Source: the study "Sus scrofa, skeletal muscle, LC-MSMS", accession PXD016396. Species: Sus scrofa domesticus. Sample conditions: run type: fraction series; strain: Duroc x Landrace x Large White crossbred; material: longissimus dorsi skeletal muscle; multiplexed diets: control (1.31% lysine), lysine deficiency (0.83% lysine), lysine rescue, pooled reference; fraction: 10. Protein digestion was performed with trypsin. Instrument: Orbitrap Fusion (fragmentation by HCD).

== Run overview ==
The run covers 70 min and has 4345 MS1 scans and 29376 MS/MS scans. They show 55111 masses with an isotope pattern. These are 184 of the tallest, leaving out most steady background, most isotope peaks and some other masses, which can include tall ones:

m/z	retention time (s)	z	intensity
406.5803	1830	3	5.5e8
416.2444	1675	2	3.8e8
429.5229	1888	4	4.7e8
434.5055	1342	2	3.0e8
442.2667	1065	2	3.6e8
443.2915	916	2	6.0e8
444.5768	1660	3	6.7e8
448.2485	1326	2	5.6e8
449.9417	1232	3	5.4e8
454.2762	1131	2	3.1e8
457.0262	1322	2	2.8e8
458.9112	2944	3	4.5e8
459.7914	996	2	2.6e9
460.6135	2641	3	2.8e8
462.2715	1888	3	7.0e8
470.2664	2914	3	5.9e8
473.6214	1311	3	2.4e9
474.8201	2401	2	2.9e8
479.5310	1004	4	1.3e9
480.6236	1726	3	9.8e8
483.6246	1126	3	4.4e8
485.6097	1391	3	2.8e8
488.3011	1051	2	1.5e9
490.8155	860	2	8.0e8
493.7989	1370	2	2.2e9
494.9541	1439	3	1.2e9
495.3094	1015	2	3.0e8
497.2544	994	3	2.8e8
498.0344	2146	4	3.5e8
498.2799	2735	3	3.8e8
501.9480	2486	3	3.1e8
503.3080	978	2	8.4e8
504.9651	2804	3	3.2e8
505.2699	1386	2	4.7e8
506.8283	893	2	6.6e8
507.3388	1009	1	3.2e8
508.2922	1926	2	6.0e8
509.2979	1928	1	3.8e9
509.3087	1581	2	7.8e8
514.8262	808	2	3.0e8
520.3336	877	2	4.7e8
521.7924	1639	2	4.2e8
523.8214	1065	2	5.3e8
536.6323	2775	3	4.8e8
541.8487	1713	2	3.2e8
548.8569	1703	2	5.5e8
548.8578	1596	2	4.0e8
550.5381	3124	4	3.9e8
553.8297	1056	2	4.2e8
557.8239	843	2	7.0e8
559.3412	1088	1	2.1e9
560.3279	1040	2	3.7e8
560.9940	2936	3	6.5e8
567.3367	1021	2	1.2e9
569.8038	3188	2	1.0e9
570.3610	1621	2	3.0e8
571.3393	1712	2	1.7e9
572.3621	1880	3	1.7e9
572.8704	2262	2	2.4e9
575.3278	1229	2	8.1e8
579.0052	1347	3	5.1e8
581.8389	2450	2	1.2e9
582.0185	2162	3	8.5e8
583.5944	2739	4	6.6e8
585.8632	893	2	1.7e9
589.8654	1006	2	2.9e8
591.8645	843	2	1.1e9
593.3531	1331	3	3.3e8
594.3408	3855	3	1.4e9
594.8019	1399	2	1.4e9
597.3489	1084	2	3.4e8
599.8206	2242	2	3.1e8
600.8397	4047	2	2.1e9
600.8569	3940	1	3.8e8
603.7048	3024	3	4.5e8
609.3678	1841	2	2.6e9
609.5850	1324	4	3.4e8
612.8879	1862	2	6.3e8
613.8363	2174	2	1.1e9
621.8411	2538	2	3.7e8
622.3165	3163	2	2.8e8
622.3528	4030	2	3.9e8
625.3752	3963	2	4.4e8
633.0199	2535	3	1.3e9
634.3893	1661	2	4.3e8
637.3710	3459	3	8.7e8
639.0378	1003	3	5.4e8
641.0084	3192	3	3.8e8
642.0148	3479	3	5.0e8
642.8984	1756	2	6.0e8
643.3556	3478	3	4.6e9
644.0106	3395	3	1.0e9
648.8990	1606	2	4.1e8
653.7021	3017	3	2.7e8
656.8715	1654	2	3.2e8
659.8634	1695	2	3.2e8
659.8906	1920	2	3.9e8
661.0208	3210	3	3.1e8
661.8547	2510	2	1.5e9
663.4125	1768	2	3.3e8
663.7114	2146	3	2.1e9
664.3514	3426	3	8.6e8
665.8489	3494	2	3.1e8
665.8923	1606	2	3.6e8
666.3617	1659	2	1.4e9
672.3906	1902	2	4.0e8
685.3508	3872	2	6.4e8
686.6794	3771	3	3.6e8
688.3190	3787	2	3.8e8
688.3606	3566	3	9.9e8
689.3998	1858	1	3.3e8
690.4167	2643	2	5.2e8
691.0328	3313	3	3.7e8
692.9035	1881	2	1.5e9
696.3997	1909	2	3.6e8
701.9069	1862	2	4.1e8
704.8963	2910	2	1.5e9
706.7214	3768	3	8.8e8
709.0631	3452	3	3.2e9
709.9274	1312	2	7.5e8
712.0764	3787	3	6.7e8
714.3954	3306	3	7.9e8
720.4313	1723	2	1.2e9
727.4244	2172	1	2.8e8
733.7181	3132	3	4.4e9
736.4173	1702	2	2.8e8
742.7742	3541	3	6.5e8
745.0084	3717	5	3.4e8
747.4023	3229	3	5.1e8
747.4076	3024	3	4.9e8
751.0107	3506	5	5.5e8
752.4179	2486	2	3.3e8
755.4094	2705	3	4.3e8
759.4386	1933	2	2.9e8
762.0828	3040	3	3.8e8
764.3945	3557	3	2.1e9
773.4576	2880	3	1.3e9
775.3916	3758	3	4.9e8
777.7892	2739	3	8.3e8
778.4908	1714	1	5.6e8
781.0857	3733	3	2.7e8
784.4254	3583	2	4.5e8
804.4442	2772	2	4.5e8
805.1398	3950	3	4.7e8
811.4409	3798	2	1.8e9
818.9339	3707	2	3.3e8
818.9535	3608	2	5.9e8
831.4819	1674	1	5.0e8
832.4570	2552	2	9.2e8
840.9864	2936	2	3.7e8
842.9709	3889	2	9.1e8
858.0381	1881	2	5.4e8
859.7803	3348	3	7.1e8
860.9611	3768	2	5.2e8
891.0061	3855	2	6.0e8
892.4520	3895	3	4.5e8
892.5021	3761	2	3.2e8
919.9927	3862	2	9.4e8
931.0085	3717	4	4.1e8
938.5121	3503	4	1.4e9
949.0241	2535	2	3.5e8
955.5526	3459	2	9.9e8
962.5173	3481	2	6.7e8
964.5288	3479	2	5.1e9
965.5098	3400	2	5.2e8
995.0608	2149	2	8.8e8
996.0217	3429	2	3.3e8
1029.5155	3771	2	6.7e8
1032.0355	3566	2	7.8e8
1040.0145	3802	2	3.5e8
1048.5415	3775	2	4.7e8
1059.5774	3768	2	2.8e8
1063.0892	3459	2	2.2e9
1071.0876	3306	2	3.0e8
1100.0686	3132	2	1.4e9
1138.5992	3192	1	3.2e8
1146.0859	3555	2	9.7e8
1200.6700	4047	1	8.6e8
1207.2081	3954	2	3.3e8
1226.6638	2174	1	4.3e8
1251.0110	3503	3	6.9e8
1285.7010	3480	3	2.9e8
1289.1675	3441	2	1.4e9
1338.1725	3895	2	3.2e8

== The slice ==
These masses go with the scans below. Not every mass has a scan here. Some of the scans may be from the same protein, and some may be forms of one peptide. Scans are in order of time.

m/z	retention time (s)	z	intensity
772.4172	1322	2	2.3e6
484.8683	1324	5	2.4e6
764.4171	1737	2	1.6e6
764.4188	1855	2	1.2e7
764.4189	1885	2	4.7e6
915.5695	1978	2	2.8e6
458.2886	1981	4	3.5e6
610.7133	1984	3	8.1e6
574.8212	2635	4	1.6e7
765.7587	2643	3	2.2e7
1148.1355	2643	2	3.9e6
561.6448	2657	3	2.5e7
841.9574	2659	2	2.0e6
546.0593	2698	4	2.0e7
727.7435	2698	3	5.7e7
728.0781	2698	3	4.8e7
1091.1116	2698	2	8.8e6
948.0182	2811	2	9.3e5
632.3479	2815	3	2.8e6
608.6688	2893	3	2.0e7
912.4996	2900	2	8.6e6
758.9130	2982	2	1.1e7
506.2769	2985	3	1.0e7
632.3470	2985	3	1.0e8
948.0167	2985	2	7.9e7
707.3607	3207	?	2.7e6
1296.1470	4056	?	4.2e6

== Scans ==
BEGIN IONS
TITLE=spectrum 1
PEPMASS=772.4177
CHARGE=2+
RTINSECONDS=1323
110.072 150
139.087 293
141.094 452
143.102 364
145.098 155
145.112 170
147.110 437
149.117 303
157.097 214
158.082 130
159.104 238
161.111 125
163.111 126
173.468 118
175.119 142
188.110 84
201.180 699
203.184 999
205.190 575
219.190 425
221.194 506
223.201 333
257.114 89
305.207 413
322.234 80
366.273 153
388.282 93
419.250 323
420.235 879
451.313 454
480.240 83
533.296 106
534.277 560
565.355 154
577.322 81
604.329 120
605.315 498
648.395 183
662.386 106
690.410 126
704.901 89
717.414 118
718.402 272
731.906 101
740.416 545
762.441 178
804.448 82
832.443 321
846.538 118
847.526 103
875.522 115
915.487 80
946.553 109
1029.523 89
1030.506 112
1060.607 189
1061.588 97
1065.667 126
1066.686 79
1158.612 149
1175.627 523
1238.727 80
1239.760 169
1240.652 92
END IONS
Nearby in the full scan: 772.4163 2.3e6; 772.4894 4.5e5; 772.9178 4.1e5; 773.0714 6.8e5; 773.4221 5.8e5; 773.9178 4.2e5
Fragment annotation:
451.313  y1 +K(+304.21)
565.355  y2 +N
420.235  b1 +(+304.21)-N(+0.98)
534.277  b2 +N
605.315  b3 +A
718.402  b4 +I
832.443  b5 +N
648.395  y3-CH4SO
875.522  y5-CH4SO
946.553  y6-CH4SO
1029.523  b7-CH4SO
577.322  a3
804.448  a5
740.416  parent-CH4SO 2+
305.207  cleaved tag
Top candidate: (+304.21)-N(+0.98)NAINM(+15.99)NK(+304.21)
Confidence: very low, 35%
Other possibilities: (+304.21)-N(+0.98)NALNM(+15.99)NK(+304.21) (very low, 35%); (+304.21)-NN(+0.98)AINM(+15.99)NK(+304.21) (very low, 25%)
From: Nebulin isoform 3 (A0A481BBQ7)

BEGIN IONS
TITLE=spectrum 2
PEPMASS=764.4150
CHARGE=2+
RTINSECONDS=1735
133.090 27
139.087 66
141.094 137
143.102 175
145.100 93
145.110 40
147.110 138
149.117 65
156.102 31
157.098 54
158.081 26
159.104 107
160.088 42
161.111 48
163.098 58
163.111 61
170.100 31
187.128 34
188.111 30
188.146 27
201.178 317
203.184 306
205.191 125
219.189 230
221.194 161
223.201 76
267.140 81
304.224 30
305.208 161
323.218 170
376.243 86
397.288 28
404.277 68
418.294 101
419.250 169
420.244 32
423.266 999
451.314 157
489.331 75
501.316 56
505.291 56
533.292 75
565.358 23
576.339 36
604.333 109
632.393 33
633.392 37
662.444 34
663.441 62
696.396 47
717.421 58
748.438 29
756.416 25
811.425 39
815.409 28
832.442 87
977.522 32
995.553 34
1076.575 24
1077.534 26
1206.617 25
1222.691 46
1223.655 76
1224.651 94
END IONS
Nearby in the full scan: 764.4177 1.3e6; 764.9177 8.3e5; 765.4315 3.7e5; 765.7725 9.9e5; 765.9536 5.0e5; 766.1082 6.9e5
Fragment annotation:
451.314  y1 +K(+304.21)
565.358  y2 +N
696.396  y3 +M
811.425  y4 +N(+0.98)
995.553  y6 +AI
419.250  b1 +(+304.21)-N
533.292  b2 +N
604.333  b3 +A
717.421  b4 +I
832.442  b5 +N(+0.98)
1077.534  b7 +MN
815.409  b5-NH3
505.291  a2
576.339  a3
Top candidate: (+304.21)-NNAIN(+0.98)MNK(+304.21)
Confidence: low, 50%
Other possibilities: (+304.21)-NNALN(+0.98)MNK(+304.21) (low, 50%)
From: Nebulin isoform 3 (A0A481BBQ7)

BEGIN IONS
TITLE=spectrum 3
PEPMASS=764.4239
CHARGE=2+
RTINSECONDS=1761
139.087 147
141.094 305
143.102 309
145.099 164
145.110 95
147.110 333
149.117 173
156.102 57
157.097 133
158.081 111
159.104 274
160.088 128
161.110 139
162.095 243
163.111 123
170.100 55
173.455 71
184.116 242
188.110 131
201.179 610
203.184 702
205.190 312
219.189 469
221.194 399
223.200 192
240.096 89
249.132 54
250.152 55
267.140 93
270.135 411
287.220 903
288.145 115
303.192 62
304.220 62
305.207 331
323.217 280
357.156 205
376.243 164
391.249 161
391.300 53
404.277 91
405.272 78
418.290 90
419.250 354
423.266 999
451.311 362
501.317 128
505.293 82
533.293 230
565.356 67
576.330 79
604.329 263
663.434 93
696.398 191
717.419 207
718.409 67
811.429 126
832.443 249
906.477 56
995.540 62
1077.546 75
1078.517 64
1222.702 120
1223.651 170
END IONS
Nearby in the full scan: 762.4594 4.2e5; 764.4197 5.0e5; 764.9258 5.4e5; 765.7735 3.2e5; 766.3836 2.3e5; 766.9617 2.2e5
Fragment annotation:
451.311  y1 +K(+304.21)
565.356  y2 +N
696.398  y3 +M
811.429  y4 +N(+0.98)
995.540  y6 +AI
419.250  b1 +(+304.21)-N
533.293  b2 +N
604.329  b3 +A
717.419  b4 +I
832.443  b5 +N(+0.98)
1077.546  b7 +MN
505.293  a2
576.330  a3
Top candidate: (+304.21)-NNAIN(+0.98)MNK(+304.21)
Confidence: low, 50%
Other possibilities: (+304.21)-NNALN(+0.98)MNK(+304.21) (low, 50%)
From: Nebulin isoform 3 (A0A481BBQ7)

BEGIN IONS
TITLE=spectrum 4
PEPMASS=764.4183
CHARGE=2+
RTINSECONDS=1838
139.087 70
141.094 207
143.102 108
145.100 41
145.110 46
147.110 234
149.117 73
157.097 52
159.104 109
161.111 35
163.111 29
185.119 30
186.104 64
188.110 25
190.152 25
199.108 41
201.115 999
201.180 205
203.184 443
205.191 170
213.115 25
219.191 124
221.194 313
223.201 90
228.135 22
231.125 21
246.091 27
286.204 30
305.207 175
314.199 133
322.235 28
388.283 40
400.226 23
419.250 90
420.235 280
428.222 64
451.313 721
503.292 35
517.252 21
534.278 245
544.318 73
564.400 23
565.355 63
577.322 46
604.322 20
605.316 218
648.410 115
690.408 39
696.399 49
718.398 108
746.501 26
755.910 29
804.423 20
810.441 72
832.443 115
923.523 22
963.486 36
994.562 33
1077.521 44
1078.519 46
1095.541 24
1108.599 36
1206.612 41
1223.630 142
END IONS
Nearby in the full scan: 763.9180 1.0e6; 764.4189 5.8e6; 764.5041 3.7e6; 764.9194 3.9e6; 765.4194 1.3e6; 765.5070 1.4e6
Fragment annotation:
451.313  y1 +K(+304.21)
565.355  y2 +N
696.399  y3 +M
810.441  y4 +N
923.523  y5 +I
994.562  y6 +A
1108.599  y7 +N
420.235  b1 +(+304.21)-N(+0.98)
534.278  b2 +N
605.316  b3 +A
718.398  b4 +I
832.443  b5 +N
963.486  b6 +M
1077.521  b7 +N
517.252  b2-NH3
577.322  a3
690.408  a4
755.910  parent-NH3 2+
1078.519  b7 13C
Top candidate: (+304.21)-N(+0.98)NAINMNK(+304.21)
Confidence: low, 50%
Other possibilities: (+304.21)-N(+0.98)NALNMNK(+304.21) (low, 50%)
From: Nebulin isoform 3 (A0A481BBQ7)

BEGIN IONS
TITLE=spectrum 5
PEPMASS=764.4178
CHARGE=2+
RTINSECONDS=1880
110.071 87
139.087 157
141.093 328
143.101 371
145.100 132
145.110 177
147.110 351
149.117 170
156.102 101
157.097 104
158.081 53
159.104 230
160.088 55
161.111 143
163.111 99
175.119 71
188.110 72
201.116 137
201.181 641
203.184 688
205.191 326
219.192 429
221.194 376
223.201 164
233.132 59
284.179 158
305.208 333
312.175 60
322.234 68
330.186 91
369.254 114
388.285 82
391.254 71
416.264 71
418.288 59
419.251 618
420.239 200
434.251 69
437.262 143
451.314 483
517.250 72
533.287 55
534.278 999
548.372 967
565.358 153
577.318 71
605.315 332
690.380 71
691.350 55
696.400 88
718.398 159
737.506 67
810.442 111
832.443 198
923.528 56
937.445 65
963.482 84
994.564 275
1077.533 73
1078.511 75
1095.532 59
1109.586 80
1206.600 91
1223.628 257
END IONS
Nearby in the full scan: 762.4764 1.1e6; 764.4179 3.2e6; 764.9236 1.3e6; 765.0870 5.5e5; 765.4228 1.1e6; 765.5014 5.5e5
Fragment annotation:
451.314  y1 +K(+304.21)
565.358  y2 +N
696.400  y3 +M
810.442  y4 +N
923.528  y5 +I
994.564  y6 +A
1109.586  y7 +N(+0.98)
419.251  b1 +(+304.21)-N
534.278  b2 +N(+0.98)
605.315  b3 +A
718.398  b4 +I
832.443  b5 +N
963.482  b6 +M
1077.533  b7 +N
517.250  b2-NH3
391.254  a1
577.318  a3
Top candidate: (+304.21)-NN(+0.98)AINMNK(+304.21)
Confidence: low, 50%
Other possibilities: (+304.21)-NN(+0.98)ALNMNK(+304.21) (low, 50%)
From: Nebulin isoform 3 (A0A481BBQ7)

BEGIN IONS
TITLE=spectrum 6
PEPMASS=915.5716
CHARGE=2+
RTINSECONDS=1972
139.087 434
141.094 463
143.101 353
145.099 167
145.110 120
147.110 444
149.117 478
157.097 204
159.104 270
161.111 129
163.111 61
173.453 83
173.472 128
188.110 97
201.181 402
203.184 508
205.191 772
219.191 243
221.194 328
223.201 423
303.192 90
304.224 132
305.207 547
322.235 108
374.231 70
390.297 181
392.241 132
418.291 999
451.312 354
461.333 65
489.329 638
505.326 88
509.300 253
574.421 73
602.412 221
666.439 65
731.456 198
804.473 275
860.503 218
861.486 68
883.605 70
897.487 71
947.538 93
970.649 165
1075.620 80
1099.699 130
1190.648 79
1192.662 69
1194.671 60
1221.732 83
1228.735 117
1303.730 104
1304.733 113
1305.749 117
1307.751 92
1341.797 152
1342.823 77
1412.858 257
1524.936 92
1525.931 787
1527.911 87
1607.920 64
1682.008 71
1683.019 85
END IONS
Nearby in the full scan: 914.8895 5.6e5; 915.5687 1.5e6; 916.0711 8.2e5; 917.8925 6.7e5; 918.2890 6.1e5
Fragment annotation:
451.312  y1 +K(+304.21)
883.605  y2 +K(+304.21)
970.649  y3 +S
1099.699  y4 +E
1228.735  y5 +E
1341.797  y6 +L
1412.858  y7 +A
418.291  b1 +(+304.21)-L
489.329  b2 +A
602.412  b3 +L
731.456  b4 +E
860.503  b5 +E
947.538  b6 +S
390.297  a1
461.333  a2
574.421  a3
Top candidate: (+304.21)-LALEESK(+304.21)K(+304.21)
Confidence: very high, 99%
From: Nebulin isoform 3 (A0A481BBQ7)

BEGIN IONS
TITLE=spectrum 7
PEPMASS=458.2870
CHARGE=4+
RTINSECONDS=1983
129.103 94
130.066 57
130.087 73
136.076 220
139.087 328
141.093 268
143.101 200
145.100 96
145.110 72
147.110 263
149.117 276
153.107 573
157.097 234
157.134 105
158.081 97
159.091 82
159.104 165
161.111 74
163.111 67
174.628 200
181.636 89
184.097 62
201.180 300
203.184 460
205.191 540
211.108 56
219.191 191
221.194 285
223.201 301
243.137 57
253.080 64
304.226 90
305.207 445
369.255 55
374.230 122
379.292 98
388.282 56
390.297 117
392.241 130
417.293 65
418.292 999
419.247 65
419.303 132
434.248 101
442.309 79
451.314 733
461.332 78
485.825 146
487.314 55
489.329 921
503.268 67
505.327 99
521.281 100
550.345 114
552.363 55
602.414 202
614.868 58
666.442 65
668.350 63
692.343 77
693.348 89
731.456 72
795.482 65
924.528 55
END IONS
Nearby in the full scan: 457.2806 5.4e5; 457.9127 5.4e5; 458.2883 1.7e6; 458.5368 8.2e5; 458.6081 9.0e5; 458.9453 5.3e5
Same neutral mass as scan 6, in a different charge state and at about the same time. The peaks in common include that scan's b1, b2, b3, b4 and y1.
Fragment annotation:
451.314  y1 +K(+304.21)
442.309  y2 2+ +K(+304.21)
485.825  y3 2+ +S
550.345  y4 2+ +E
614.868  y5 2+ +E
418.292  b1 +(+304.21)-L
489.329  b2 +A
602.414  b3 +L
731.456  b4 +E
390.297  a1
461.332  a2
Top candidate: (+304.21)-LALEESK(+304.21)K(+304.21)
Confidence: very high, 99%
From: Nebulin isoform 3 (A0A481BBQ7)

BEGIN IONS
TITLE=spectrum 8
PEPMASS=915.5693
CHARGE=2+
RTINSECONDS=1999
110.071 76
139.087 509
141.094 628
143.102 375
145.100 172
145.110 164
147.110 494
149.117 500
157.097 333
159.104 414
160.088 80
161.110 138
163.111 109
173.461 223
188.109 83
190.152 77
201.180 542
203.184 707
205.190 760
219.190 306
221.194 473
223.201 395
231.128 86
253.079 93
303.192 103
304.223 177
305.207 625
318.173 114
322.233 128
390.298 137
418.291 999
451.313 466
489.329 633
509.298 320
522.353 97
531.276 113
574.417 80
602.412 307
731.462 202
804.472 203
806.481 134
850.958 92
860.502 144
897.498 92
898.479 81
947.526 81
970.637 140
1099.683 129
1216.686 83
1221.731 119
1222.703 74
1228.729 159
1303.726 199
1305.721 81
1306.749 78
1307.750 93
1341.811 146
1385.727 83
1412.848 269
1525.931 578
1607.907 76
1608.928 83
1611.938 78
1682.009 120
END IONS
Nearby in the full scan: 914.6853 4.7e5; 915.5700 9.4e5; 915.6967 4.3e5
Same precursor as scan 6 and at about the same time. Recurring here: scan 6's b5, b6, y1, y3, y4, y5, y6 and y7.
Fragment annotation:
451.313  y1 +K(+304.21)
970.637  y3 +SK(+304.21)
1099.683  y4 +E
1228.729  y5 +E
1341.811  y6 +L
1412.848  y7 +A
418.291  b1 +(+304.21)-L
489.329  b2 +A
602.412  b3 +L
731.462  b4 +E
860.502  b5 +E
947.526  b6 +S
390.298  a1
574.417  a3
305.207  cleaved tag
Top candidate: (+304.21)-LALEESK(+304.21)K(+304.21)
Confidence: very high, 99%
From: Nebulin isoform 3 (A0A481BBQ7)

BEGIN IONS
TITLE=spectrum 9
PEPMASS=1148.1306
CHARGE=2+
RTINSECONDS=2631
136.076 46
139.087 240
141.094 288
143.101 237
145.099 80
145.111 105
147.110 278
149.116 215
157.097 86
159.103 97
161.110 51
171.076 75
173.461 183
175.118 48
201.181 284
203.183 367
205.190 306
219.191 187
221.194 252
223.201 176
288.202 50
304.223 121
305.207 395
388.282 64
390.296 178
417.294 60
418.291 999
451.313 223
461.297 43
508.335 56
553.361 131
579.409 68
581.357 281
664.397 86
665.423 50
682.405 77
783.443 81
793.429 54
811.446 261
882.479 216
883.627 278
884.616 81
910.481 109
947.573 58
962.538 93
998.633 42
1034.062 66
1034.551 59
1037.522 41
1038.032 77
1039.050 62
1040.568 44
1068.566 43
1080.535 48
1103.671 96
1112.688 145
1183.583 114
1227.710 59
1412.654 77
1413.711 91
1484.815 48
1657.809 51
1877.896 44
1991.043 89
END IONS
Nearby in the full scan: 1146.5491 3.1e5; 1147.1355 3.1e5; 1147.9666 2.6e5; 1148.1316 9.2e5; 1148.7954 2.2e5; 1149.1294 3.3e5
Fragment annotation:
451.313  y1 +K(+304.21)
883.627  y2 +K(+304.21)
998.633  y3 +D
1112.688  y4 +N
1227.710  y5 +D
1484.815  y7 +AW
418.291  b1 +(+304.21)-L
581.357  b2 +Y
682.405  b3 +T
811.446  b4 +E
882.479  b5 +A
1068.566  b6 +W
1183.583  b7 +D
1412.654  b9 +ND
664.397  b3-H2O
793.429  b4-H2O
390.296  a1
553.361  a2
1040.568  a6
136.076  immonium Y
Top candidate: (+304.21)-LYTEAWDNDK(+304.21)K(+304.21)
Confidence: very high, 99%
From: Nebulin isoform 3 (A0A481BBQ7)

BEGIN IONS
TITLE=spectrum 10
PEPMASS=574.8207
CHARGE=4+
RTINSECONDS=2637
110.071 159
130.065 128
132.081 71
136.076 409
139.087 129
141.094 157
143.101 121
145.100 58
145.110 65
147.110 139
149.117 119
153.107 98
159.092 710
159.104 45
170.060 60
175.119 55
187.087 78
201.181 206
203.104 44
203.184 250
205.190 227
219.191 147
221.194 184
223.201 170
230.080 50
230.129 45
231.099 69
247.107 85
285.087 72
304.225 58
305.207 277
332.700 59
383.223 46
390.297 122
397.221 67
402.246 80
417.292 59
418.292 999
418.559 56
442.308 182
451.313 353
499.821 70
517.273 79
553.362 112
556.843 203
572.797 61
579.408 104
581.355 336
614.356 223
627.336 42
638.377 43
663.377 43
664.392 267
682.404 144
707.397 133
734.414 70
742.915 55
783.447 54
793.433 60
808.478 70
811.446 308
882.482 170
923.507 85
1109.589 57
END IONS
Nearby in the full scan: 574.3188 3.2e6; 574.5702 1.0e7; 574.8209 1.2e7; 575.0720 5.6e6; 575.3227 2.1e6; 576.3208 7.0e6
Fragment annotation:
451.313  y1 +K(+304.21)
442.308  y2 2+ +K(+304.21)
499.821  y3 2+ +D
556.843  y4 2+ +N
614.356  y5 2+ +D
707.397  y6 2+ +W
742.915  y7 2+ +A
418.292  b1 +(+304.21)-L
581.355  b2 +Y
682.404  b3 +T
811.446  b4 +E
882.482  b5 +A
664.392  b3-H2O
793.433  b4-H2O
390.297  a1
553.362  a2
783.447  a4
136.076  immonium Y
159.092  immonium W
305.207  cleaved tag
Top candidate: (+304.21)-LYTEAWDNDK(+304.21)K(+304.21) with an M+1 precursor
Confidence: very high, 99%
From: Nebulin isoform 3 (A0A481BBQ7)

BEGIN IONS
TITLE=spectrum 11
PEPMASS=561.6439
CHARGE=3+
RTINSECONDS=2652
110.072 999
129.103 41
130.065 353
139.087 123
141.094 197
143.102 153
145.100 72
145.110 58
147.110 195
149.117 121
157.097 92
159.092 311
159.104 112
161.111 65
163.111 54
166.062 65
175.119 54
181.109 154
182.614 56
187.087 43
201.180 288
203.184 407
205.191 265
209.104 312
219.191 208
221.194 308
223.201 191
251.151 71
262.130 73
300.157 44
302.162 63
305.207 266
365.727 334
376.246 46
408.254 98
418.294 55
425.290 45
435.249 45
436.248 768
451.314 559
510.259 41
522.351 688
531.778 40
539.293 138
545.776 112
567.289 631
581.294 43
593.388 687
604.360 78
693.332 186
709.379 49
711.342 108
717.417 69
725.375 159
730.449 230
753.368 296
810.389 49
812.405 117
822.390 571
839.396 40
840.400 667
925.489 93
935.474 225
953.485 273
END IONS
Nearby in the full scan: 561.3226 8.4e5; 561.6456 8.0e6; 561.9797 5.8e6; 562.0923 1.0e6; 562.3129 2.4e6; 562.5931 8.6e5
Fragment annotation:
451.314  y1 +K(+304.21)
522.351  y2 +A
593.388  y3 +A
730.449  y4 +H
365.727  y4 2+
436.248  b1 +(+304.21)-M
567.289  b2 +M
753.368  b3 +W
840.400  b4 +S
953.485  b5 +I
545.776  b6 2+ +H
581.294  b7 2+ +A
822.390  b4-H2O
935.474  b5-H2O
408.254  a1
539.293  a2
725.375  a3
812.405  a4
925.489  a5
181.109  internal-HA-CO
209.104  internal-HA
110.072  immonium H
159.092  immonium W
Top candidate: (+304.21)-MMWSIHAAK(+304.21)
Confidence: very high, 99%
From: Nebulin isoform 3 (A0A481BBQ7)

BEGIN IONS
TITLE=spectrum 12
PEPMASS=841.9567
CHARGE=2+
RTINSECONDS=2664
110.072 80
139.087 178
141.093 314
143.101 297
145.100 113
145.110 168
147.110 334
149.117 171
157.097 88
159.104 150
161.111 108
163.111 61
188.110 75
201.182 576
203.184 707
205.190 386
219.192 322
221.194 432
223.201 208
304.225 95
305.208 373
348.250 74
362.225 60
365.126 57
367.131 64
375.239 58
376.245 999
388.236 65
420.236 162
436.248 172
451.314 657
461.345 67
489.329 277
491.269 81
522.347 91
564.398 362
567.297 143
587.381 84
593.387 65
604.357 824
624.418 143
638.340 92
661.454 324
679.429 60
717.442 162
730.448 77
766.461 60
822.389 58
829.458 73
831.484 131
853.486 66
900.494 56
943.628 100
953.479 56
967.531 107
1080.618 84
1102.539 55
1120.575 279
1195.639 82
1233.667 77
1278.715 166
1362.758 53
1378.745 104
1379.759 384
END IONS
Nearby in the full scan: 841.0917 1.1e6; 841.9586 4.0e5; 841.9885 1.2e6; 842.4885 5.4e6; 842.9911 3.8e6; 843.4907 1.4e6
Same neutral mass as scan 11, at another charge and at about the same time. Shared peaks include that scan's b1, b5, y1, y2, y3 and y4.
Fragment annotation:
451.314  y1 +K(+304.21)
522.347  y2 +A
593.387  y3 +A
730.448  y4 +H
436.248  b1 +(+304.21)-M
953.479  b5
822.389  b4-H2O
110.072  immonium H
305.208  cleaved tag
Top candidate: (+304.21)-MMWSIHAAK(+304.21)
Confidence: high, 90%
From: Nebulin isoform 3 (A0A481BBQ7)

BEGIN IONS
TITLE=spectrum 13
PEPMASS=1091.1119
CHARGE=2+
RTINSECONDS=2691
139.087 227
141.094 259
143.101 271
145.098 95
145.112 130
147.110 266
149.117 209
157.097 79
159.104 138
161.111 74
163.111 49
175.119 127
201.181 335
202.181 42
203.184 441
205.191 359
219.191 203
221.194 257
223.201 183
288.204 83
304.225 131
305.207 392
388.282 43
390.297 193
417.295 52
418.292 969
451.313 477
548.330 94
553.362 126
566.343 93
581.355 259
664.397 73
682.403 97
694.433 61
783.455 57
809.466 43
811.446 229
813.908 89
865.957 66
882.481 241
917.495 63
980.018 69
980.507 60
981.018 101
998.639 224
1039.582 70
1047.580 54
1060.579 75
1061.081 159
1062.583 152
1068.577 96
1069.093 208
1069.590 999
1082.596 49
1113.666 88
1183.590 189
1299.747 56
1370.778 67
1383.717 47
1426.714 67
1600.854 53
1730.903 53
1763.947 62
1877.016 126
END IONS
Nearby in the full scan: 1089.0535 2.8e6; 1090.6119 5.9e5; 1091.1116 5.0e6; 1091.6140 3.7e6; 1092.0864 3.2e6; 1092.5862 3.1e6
Fragment annotation:
451.313  y1 +K(+304.21)
566.343  y2 +D
998.639  y3 +K(+304.21)
1113.666  y4 +D
1299.747  y5 +W
1370.778  y6 +A
1600.854  y8 +TE
1763.947  y9 +Y
418.292  b1 +(+304.21)-L
581.355  b2 +Y
682.403  b3 +T
811.446  b4 +E
882.481  b5 +A
1068.577  b6 +W
1183.590  b7 +D
1730.903  b9 +K(+304.21)D
865.957  b9 2+
548.330  y2-H2O
664.397  b3-H2O
390.297  a1
553.362  a2
783.455  a4
1082.596  parent-NH3 2+
Top candidate: (+304.21)-LYTEAWDK(+304.21)DK(+304.21)
Confidence: very high, 99%
From: Nebulin isoform 3 (A0A481BBQ7)

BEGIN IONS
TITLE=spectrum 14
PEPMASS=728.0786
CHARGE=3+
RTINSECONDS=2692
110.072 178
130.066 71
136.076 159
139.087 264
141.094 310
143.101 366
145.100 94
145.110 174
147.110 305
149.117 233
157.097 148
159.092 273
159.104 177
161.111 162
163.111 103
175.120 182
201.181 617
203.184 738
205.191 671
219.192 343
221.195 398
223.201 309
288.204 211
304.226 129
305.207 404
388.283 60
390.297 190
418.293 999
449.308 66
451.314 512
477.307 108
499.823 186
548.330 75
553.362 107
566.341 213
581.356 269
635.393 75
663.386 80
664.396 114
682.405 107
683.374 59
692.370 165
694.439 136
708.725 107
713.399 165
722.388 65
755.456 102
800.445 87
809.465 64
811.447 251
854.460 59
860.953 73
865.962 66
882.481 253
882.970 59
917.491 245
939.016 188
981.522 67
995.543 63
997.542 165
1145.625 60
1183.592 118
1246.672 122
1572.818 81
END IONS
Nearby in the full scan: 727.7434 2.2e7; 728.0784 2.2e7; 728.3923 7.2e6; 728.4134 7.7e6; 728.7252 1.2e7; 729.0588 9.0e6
Fragment annotation:
451.314  y1 +K(+304.21)
566.341  y2 +D
499.823  y3 2+ +K(+304.21)
418.293  b1 +(+304.21)-L
581.356  b2 +Y
682.405  b3 +T
811.447  b4 +E
882.481  b5 +A
1183.592  b7 +WD
865.962  b9 2+ +K(+304.21)D
548.330  y2-H2O
664.396  b3-H2O
390.297  a1
553.362  a2
136.076  immonium Y
159.092  immonium W
Top candidate: (+304.21)-LYTEAWDK(+304.21)DK(+304.21) with an M+1 precursor
Confidence: very high, 99%
From: Nebulin isoform 3 (A0A481BBQ7)

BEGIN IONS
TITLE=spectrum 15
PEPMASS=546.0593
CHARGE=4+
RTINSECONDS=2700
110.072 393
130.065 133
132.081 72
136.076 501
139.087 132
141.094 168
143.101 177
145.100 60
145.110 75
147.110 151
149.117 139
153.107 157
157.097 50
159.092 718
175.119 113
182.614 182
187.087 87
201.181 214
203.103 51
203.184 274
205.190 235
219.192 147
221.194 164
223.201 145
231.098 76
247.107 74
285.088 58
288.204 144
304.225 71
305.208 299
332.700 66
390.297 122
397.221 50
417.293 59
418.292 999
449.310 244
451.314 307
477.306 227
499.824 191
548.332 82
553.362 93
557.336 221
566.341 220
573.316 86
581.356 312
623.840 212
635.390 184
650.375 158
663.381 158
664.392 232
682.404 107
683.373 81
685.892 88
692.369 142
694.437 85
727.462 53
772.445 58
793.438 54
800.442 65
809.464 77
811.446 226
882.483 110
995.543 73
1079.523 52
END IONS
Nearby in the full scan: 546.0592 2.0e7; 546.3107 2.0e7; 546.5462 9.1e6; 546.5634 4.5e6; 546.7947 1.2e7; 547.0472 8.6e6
The same neutral mass as scan 13, in a different charge state and at about the same time. The peaks in common include that scan's b1, b2, b3, b4, b5, y1 and y2.
Fragment annotation:
451.314  y1 +K(+304.21)
566.341  y2 +D
499.824  y3 2+ +K(+304.21)
557.336  y4 2+ +D
650.375  y5 2+ +W
685.892  y6 2+ +A
418.292  b1 +(+304.21)-L
581.356  b2 +Y
682.404  b3 +T
811.446  b4 +E
882.483  b5 +A
548.332  y2-H2O
664.392  b3-H2O
793.438  b4-H2O
390.297  a1
553.362  a2
203.103  internal-TE-CO
231.098  internal-TE
136.076  immonium Y
159.092  immonium W
305.208  cleaved tag
Top candidate: (+304.21)-LYTEAWDK(+304.21)DK(+304.21)
Confidence: very high, 99%
From: Nebulin isoform 3 (A0A481BBQ7)

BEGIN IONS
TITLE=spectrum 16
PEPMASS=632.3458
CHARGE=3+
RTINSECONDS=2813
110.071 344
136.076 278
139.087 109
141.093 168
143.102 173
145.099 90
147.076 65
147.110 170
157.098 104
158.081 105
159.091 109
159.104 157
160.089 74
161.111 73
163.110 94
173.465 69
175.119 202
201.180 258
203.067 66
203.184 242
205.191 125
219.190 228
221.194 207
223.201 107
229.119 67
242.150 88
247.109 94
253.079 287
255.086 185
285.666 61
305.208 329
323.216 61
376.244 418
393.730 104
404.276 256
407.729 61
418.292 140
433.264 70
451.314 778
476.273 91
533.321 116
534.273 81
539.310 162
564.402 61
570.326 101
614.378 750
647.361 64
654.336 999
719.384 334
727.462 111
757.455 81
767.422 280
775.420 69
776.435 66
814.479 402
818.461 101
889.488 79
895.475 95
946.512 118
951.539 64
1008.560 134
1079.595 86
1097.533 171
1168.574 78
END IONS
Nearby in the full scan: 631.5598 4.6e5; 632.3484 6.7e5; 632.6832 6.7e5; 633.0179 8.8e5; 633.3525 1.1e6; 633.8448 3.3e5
Fragment annotation:
451.314  y1 +K(+304.21)
614.378  y2 +Y
727.462  y3 +I
376.244  b1 +(+304.21)-A
539.310  b2 +Y
654.336  b3 +D
767.422  b4 +L
895.475  b5 +Q
1097.533  b7 +SD
1168.574  b8 +A
136.076  immonium Y
Top candidate: (+304.21)-AYDLQSDAIYK(+304.21)
Confidence: low, 50%
Other possibilities: (+304.21)-AYDLQSDALYK(+304.21) (low, 50%)
From: Nebulin isoform 3 (A0A481BBQ7)
Another precursor seems to contribute: (+304.21)-VEADVAGHGQEVLIR (3+, m/z 633.02): y1 175.119, b2 533.321, b4 719.384, y6 757.455, b6 889.488, b7 946.512, y10 1079.595

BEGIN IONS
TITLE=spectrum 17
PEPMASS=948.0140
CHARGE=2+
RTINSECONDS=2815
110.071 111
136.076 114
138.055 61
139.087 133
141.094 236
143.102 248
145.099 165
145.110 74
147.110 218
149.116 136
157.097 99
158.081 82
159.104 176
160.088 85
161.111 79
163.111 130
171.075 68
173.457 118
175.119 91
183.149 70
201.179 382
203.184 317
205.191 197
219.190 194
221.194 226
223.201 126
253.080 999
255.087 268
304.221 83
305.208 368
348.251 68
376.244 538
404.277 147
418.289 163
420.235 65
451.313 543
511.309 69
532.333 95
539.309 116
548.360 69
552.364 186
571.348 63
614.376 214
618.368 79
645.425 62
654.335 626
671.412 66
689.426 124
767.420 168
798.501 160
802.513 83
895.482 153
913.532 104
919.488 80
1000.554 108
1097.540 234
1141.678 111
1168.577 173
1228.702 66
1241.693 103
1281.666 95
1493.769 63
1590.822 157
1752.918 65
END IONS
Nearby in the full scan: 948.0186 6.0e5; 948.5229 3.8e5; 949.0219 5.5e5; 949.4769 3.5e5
Fragment annotation:
451.313  y1 +K(+304.21)
614.376  y2 +Y
798.501  y4 +AI
913.532  y5 +D
1000.554  y6 +S
1241.693  y8 +LQ
376.244  b1 +(+304.21)-A
539.309  b2 +Y
654.335  b3 +D
767.420  b4 +L
895.482  b5 +Q
1097.540  b7 +SD
1168.577  b8 +A
1281.666  b9 +I
348.251  a1
511.309  a2
136.076  immonium Y
Top candidate: (+304.21)-AYDLQSDAIYK(+304.21)
Confidence: low, 50%
Other possibilities: (+304.21)-AYDLQSDALYK(+304.21) (low, 50%)
From: Nebulin isoform 3 (A0A481BBQ7)

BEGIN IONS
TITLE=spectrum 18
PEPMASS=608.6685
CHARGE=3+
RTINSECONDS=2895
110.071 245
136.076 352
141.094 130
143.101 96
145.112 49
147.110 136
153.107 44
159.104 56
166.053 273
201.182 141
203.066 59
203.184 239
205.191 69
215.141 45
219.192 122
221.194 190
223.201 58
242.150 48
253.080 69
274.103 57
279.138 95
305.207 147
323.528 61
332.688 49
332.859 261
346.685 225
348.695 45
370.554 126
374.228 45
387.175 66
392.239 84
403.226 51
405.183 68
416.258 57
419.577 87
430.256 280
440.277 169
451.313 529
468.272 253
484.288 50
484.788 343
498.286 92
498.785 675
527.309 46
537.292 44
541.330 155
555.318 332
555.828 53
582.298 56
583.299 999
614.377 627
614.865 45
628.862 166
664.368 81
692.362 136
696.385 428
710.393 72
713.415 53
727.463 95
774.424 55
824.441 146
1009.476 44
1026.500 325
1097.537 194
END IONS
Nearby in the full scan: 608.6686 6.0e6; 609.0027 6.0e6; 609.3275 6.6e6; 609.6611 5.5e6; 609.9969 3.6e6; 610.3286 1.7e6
Fragment annotation:
451.313  y1 +K(+304.21)
614.377  y2 +Y
727.463  y3 +I
468.272  b1 +(+304.21)-Y
583.299  b2 +D
696.385  b3 +L
824.441  b4 +Q
1026.500  b6 +SD
1097.537  b7 +A
1009.476  b6-NH3
440.277  a1
203.066  internal-SD
242.150  internal-LQ
274.103  internal-SDA
136.076  immonium Y
Top candidate: (+304.21)-YDLQSDAIYK(+304.21)
Confidence: low, 50%
Other possibilities: (+304.21)-YDLQSDALYK(+304.21) (low, 50%)
From: Nebulin isoform 3 (A0A481BBQ7)

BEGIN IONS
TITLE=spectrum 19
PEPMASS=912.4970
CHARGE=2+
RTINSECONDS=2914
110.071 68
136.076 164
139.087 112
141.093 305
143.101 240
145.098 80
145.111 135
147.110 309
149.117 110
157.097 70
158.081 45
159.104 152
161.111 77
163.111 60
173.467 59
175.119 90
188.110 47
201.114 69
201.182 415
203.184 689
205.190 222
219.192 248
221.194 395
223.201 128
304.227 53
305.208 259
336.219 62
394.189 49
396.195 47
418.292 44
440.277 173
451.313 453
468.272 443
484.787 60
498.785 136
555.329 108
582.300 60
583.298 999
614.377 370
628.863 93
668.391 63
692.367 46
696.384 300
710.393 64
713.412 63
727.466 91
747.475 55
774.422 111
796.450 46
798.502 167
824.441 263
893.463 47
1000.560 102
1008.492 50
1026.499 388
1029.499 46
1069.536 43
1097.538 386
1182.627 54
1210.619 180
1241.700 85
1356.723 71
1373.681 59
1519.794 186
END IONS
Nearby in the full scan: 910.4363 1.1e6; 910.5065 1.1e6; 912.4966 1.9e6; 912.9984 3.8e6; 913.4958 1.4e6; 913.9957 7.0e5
Fragment annotation:
451.313  y1 +K(+304.21)
614.377  y2 +Y
727.466  y3 +I
798.502  y4 +A
1000.560  y6 +SD
1241.700  y8 +LQ
1356.723  y9 +D
468.272  b1 +(+304.21)-Y
583.298  b2 +D
696.384  b3 +L
824.441  b4 +Q
1026.499  b6 +SD
1097.538  b7 +A
1210.619  b8 +I
1373.681  b9 +Y
893.463  b5-H2O
1008.492  b6-H2O
440.277  a1
668.391  a3
796.450  a4
1069.536  a7
1182.627  a8
136.076  immonium Y
Top candidate: (+304.21)-YDLQSDAIYK(+304.21)
Confidence: low, 50%
Other possibilities: (+304.21)-YDLQSDALYK(+304.21) (low, 50%)
From: Nebulin isoform 3 (A0A481BBQ7)

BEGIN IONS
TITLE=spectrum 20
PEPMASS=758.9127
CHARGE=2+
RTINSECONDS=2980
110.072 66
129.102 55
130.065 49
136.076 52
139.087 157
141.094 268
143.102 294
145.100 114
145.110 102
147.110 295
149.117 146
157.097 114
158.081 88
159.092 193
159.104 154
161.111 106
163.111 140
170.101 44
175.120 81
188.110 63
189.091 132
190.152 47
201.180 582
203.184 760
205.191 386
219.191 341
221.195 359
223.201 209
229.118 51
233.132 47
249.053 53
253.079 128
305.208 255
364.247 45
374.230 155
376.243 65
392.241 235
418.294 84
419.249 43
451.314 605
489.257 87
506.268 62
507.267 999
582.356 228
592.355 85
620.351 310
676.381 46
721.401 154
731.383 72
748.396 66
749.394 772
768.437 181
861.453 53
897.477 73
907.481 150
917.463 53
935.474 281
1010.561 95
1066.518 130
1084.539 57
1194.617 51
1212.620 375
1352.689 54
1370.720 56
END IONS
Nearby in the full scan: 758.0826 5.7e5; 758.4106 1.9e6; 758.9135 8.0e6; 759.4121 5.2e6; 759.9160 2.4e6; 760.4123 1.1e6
Fragment annotation:
451.314  y1 +K(+304.21)
582.356  y2 +M
768.437  y3 +W
897.477  y4 +E
1010.561  y5 +L
392.241  b1 +(+304.21)-S
507.267  b2 +D
620.351  b3 +L
749.394  b4 +E
935.474  b5 +W
1066.518  b6 +M
489.257  b2-H2O
731.383  b4-H2O
917.463  b5-H2O
364.247  a1
592.355  a3
721.401  a4
907.481  a5
159.092  immonium W
Top candidate: (+304.21)-SDLEWMK(+304.21)
Confidence: very high, 99%
From: Nebulin isoform 3 (A0A481BBQ7)

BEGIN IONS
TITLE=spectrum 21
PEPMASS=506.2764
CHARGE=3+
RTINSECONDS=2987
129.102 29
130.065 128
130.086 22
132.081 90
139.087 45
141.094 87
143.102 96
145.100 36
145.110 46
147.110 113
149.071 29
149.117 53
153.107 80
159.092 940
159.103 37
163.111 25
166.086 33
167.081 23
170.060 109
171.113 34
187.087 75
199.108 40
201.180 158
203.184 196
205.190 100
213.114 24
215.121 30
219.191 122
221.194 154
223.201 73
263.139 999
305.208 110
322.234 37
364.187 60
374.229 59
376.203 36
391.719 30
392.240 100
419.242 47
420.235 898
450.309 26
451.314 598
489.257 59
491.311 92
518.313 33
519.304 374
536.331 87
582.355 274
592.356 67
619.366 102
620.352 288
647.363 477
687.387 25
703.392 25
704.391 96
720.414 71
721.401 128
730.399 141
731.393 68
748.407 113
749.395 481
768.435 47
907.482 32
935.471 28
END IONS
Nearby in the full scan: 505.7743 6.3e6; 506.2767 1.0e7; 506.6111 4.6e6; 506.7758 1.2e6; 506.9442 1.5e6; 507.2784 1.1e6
Same neutral mass as scan 20, at another charge and at about the same time. Shared peaks include scan 20's b1, b3, b4, b5, y1, y2 and y3.
Fragment annotation:
451.314  y1 +K(+304.21)
582.355  y2 +M
768.435  y3 +W
392.240  b1 +(+304.21)-S
620.352  b3 +DL
749.395  b4 +E
935.471  b5 +W
376.203  y3-NH3 2+
489.257  b2-H2O
592.356  a3
721.401  a4
907.482  a5
159.092  immonium W
Top candidate: (+304.21)-SDLEWMK(+304.21)
Confidence: high, 95%
From: Nebulin isoform 3 (A0A481BBQ7)

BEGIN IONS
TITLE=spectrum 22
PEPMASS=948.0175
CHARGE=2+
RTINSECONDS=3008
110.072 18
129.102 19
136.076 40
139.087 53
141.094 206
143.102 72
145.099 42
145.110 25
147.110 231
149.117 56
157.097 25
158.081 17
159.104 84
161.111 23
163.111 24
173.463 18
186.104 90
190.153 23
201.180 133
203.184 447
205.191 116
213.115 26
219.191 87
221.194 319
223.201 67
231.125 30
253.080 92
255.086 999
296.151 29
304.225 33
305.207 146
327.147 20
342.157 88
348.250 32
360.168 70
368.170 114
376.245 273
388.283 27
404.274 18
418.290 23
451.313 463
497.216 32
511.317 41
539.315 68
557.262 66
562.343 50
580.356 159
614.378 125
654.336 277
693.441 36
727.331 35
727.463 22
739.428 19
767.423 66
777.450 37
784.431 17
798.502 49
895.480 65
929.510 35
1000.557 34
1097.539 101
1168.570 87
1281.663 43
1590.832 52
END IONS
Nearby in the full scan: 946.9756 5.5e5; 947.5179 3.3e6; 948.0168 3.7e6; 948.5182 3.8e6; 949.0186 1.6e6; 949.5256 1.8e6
Fragment annotation:
451.313  y1 +K(+304.21)
614.378  y2 +Y
727.463  y3 +I
798.502  y4 +A
1000.557  y6 +SD
376.245  b1 +(+304.21)-A
539.315  b2 +Y
654.336  b3 +D
767.423  b4 +L
895.480  b5 +Q
1097.539  b7 +SD
1168.570  b8 +A
1281.663  b9 +I
348.250  a1
511.317  a2
739.428  a4
136.076  immonium Y
Top candidate: (+304.21)-AYDLQSDAIYK(+304.21)
Confidence: low, 50%
Other possibilities: (+304.21)-AYDLQSDALYK(+304.21) (low, 50%)
From: Nebulin isoform 3 (A0A481BBQ7)

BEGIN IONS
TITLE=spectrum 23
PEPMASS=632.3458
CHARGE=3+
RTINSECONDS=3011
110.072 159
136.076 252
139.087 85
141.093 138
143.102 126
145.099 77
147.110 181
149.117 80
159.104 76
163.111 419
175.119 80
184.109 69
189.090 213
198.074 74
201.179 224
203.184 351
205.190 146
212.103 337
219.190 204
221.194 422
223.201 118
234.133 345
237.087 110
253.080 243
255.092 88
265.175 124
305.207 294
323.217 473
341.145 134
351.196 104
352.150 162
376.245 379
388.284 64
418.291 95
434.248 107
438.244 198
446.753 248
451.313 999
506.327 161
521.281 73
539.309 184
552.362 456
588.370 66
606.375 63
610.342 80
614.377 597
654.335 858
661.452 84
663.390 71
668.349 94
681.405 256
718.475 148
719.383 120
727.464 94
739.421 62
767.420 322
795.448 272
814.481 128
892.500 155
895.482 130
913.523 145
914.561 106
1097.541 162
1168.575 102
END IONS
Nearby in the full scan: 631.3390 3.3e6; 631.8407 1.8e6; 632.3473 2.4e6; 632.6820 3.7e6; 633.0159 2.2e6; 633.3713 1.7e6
Fragment annotation:
451.313  y1 +K(+304.21)
614.377  y2 +Y
727.464  y3 +I
913.523  y5 +DA
376.245  b1 +(+304.21)-A
539.309  b2 +Y
654.335  b3 +D
767.420  b4 +L
895.482  b5 +Q
1097.541  b7 +SD
1168.575  b8 +A
739.421  a4
136.076  immonium Y
Top candidate: (+304.21)-AYDLQSDAIYK(+304.21)
Confidence: low, 50%
Other possibilities: (+304.21)-AYDLQSDALYK(+304.21) (low, 50%)
From: Nebulin isoform 3 (A0A481BBQ7)

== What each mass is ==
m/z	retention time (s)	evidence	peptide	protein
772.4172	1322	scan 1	(+304.21)-N(+0.98)NAINM(+15.99)NK(+304.21) (site uncertain)	Nebulin isoform 3 (A0A481BBQ7)
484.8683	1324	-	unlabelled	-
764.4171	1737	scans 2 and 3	(+304.21)-NNAIN(+0.98)MNK(+304.21) (I or L uncertain)	Nebulin isoform 3 (A0A481BBQ7)
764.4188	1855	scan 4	(+304.21)-N(+0.98)NAINMNK(+304.21) (I or L uncertain)	Nebulin isoform 3 (A0A481BBQ7)
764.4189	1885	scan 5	(+304.21)-NN(+0.98)AINMNK(+304.21) (I or L uncertain)	Nebulin isoform 3 (A0A481BBQ7)
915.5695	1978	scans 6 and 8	(+304.21)-LALEESK(+304.21)K(+304.21)	Nebulin isoform 3 (A0A481BBQ7)
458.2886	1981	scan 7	(+304.21)-LALEESK(+304.21)K(+304.21)	Nebulin isoform 3 (A0A481BBQ7)
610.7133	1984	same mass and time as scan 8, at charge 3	(+304.21)-LALEESK(+304.21)K(+304.21)	Nebulin isoform 3 (A0A481BBQ7)
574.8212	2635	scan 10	(+304.21)-LYTEAWDNDK(+304.21)K(+304.21) with an M+1 precursor	Nebulin isoform 3 (A0A481BBQ7)
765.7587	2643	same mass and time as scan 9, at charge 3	(+304.21)-LYTEAWDNDK(+304.21)K(+304.21)	Nebulin isoform 3 (A0A481BBQ7)
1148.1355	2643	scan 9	(+304.21)-LYTEAWDNDK(+304.21)K(+304.21)	Nebulin isoform 3 (A0A481BBQ7)
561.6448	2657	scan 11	(+304.21)-MMWSIHAAK(+304.21)	Nebulin isoform 3 (A0A481BBQ7)
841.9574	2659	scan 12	(+304.21)-MMWSIHAAK(+304.21)	Nebulin isoform 3 (A0A481BBQ7)
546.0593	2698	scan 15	(+304.21)-LYTEAWDK(+304.21)DK(+304.21)	Nebulin isoform 3 (A0A481BBQ7)
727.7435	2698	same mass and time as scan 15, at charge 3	(+304.21)-LYTEAWDK(+304.21)DK(+304.21)	Nebulin isoform 3 (A0A481BBQ7)
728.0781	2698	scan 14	(+304.21)-LYTEAWDK(+304.21)DK(+304.21) with an M+1 precursor	Nebulin isoform 3 (A0A481BBQ7)
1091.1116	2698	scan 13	(+304.21)-LYTEAWDK(+304.21)DK(+304.21)	Nebulin isoform 3 (A0A481BBQ7)
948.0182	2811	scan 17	(+304.21)-AYDLQSDAIYK(+304.21) (I or L uncertain)	Nebulin isoform 3 (A0A481BBQ7)
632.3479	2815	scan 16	(+304.21)-AYDLQSDAIYK(+304.21) (I or L uncertain)	Nebulin isoform 3 (A0A481BBQ7)
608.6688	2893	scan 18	(+304.21)-YDLQSDAIYK(+304.21) (I or L uncertain)	Nebulin isoform 3 (A0A481BBQ7)
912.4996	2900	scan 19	(+304.21)-YDLQSDAIYK(+304.21) (I or L uncertain)	Nebulin isoform 3 (A0A481BBQ7)
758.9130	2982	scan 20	(+304.21)-SDLEWMK(+304.21)	Nebulin isoform 3 (A0A481BBQ7)
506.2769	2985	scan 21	(+304.21)-SDLEWMK(+304.21)	Nebulin isoform 3 (A0A481BBQ7)
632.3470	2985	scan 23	(+304.21)-AYDLQSDAIYK(+304.21) (I or L uncertain)	Nebulin isoform 3 (A0A481BBQ7)
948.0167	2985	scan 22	(+304.21)-AYDLQSDAIYK(+304.21) (I or L uncertain)	Nebulin isoform 3 (A0A481BBQ7)
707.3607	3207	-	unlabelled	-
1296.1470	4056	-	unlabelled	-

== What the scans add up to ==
- Scans 1, 2, 3, 4, 5, 6, 7, 8, 9, 10, 11, 12, 13, 14, 15, 16, 17, 18, 19, 20, 21, 22 and 23: 8 peptides of Nebulin isoform 3 (A0A481BBQ7). These scans cover residues 2684-2691, 2693-2702, 2871-2877, 2936-2946, 2974-2981, 3031-3039 and 3103-3113 of its 6704 residues.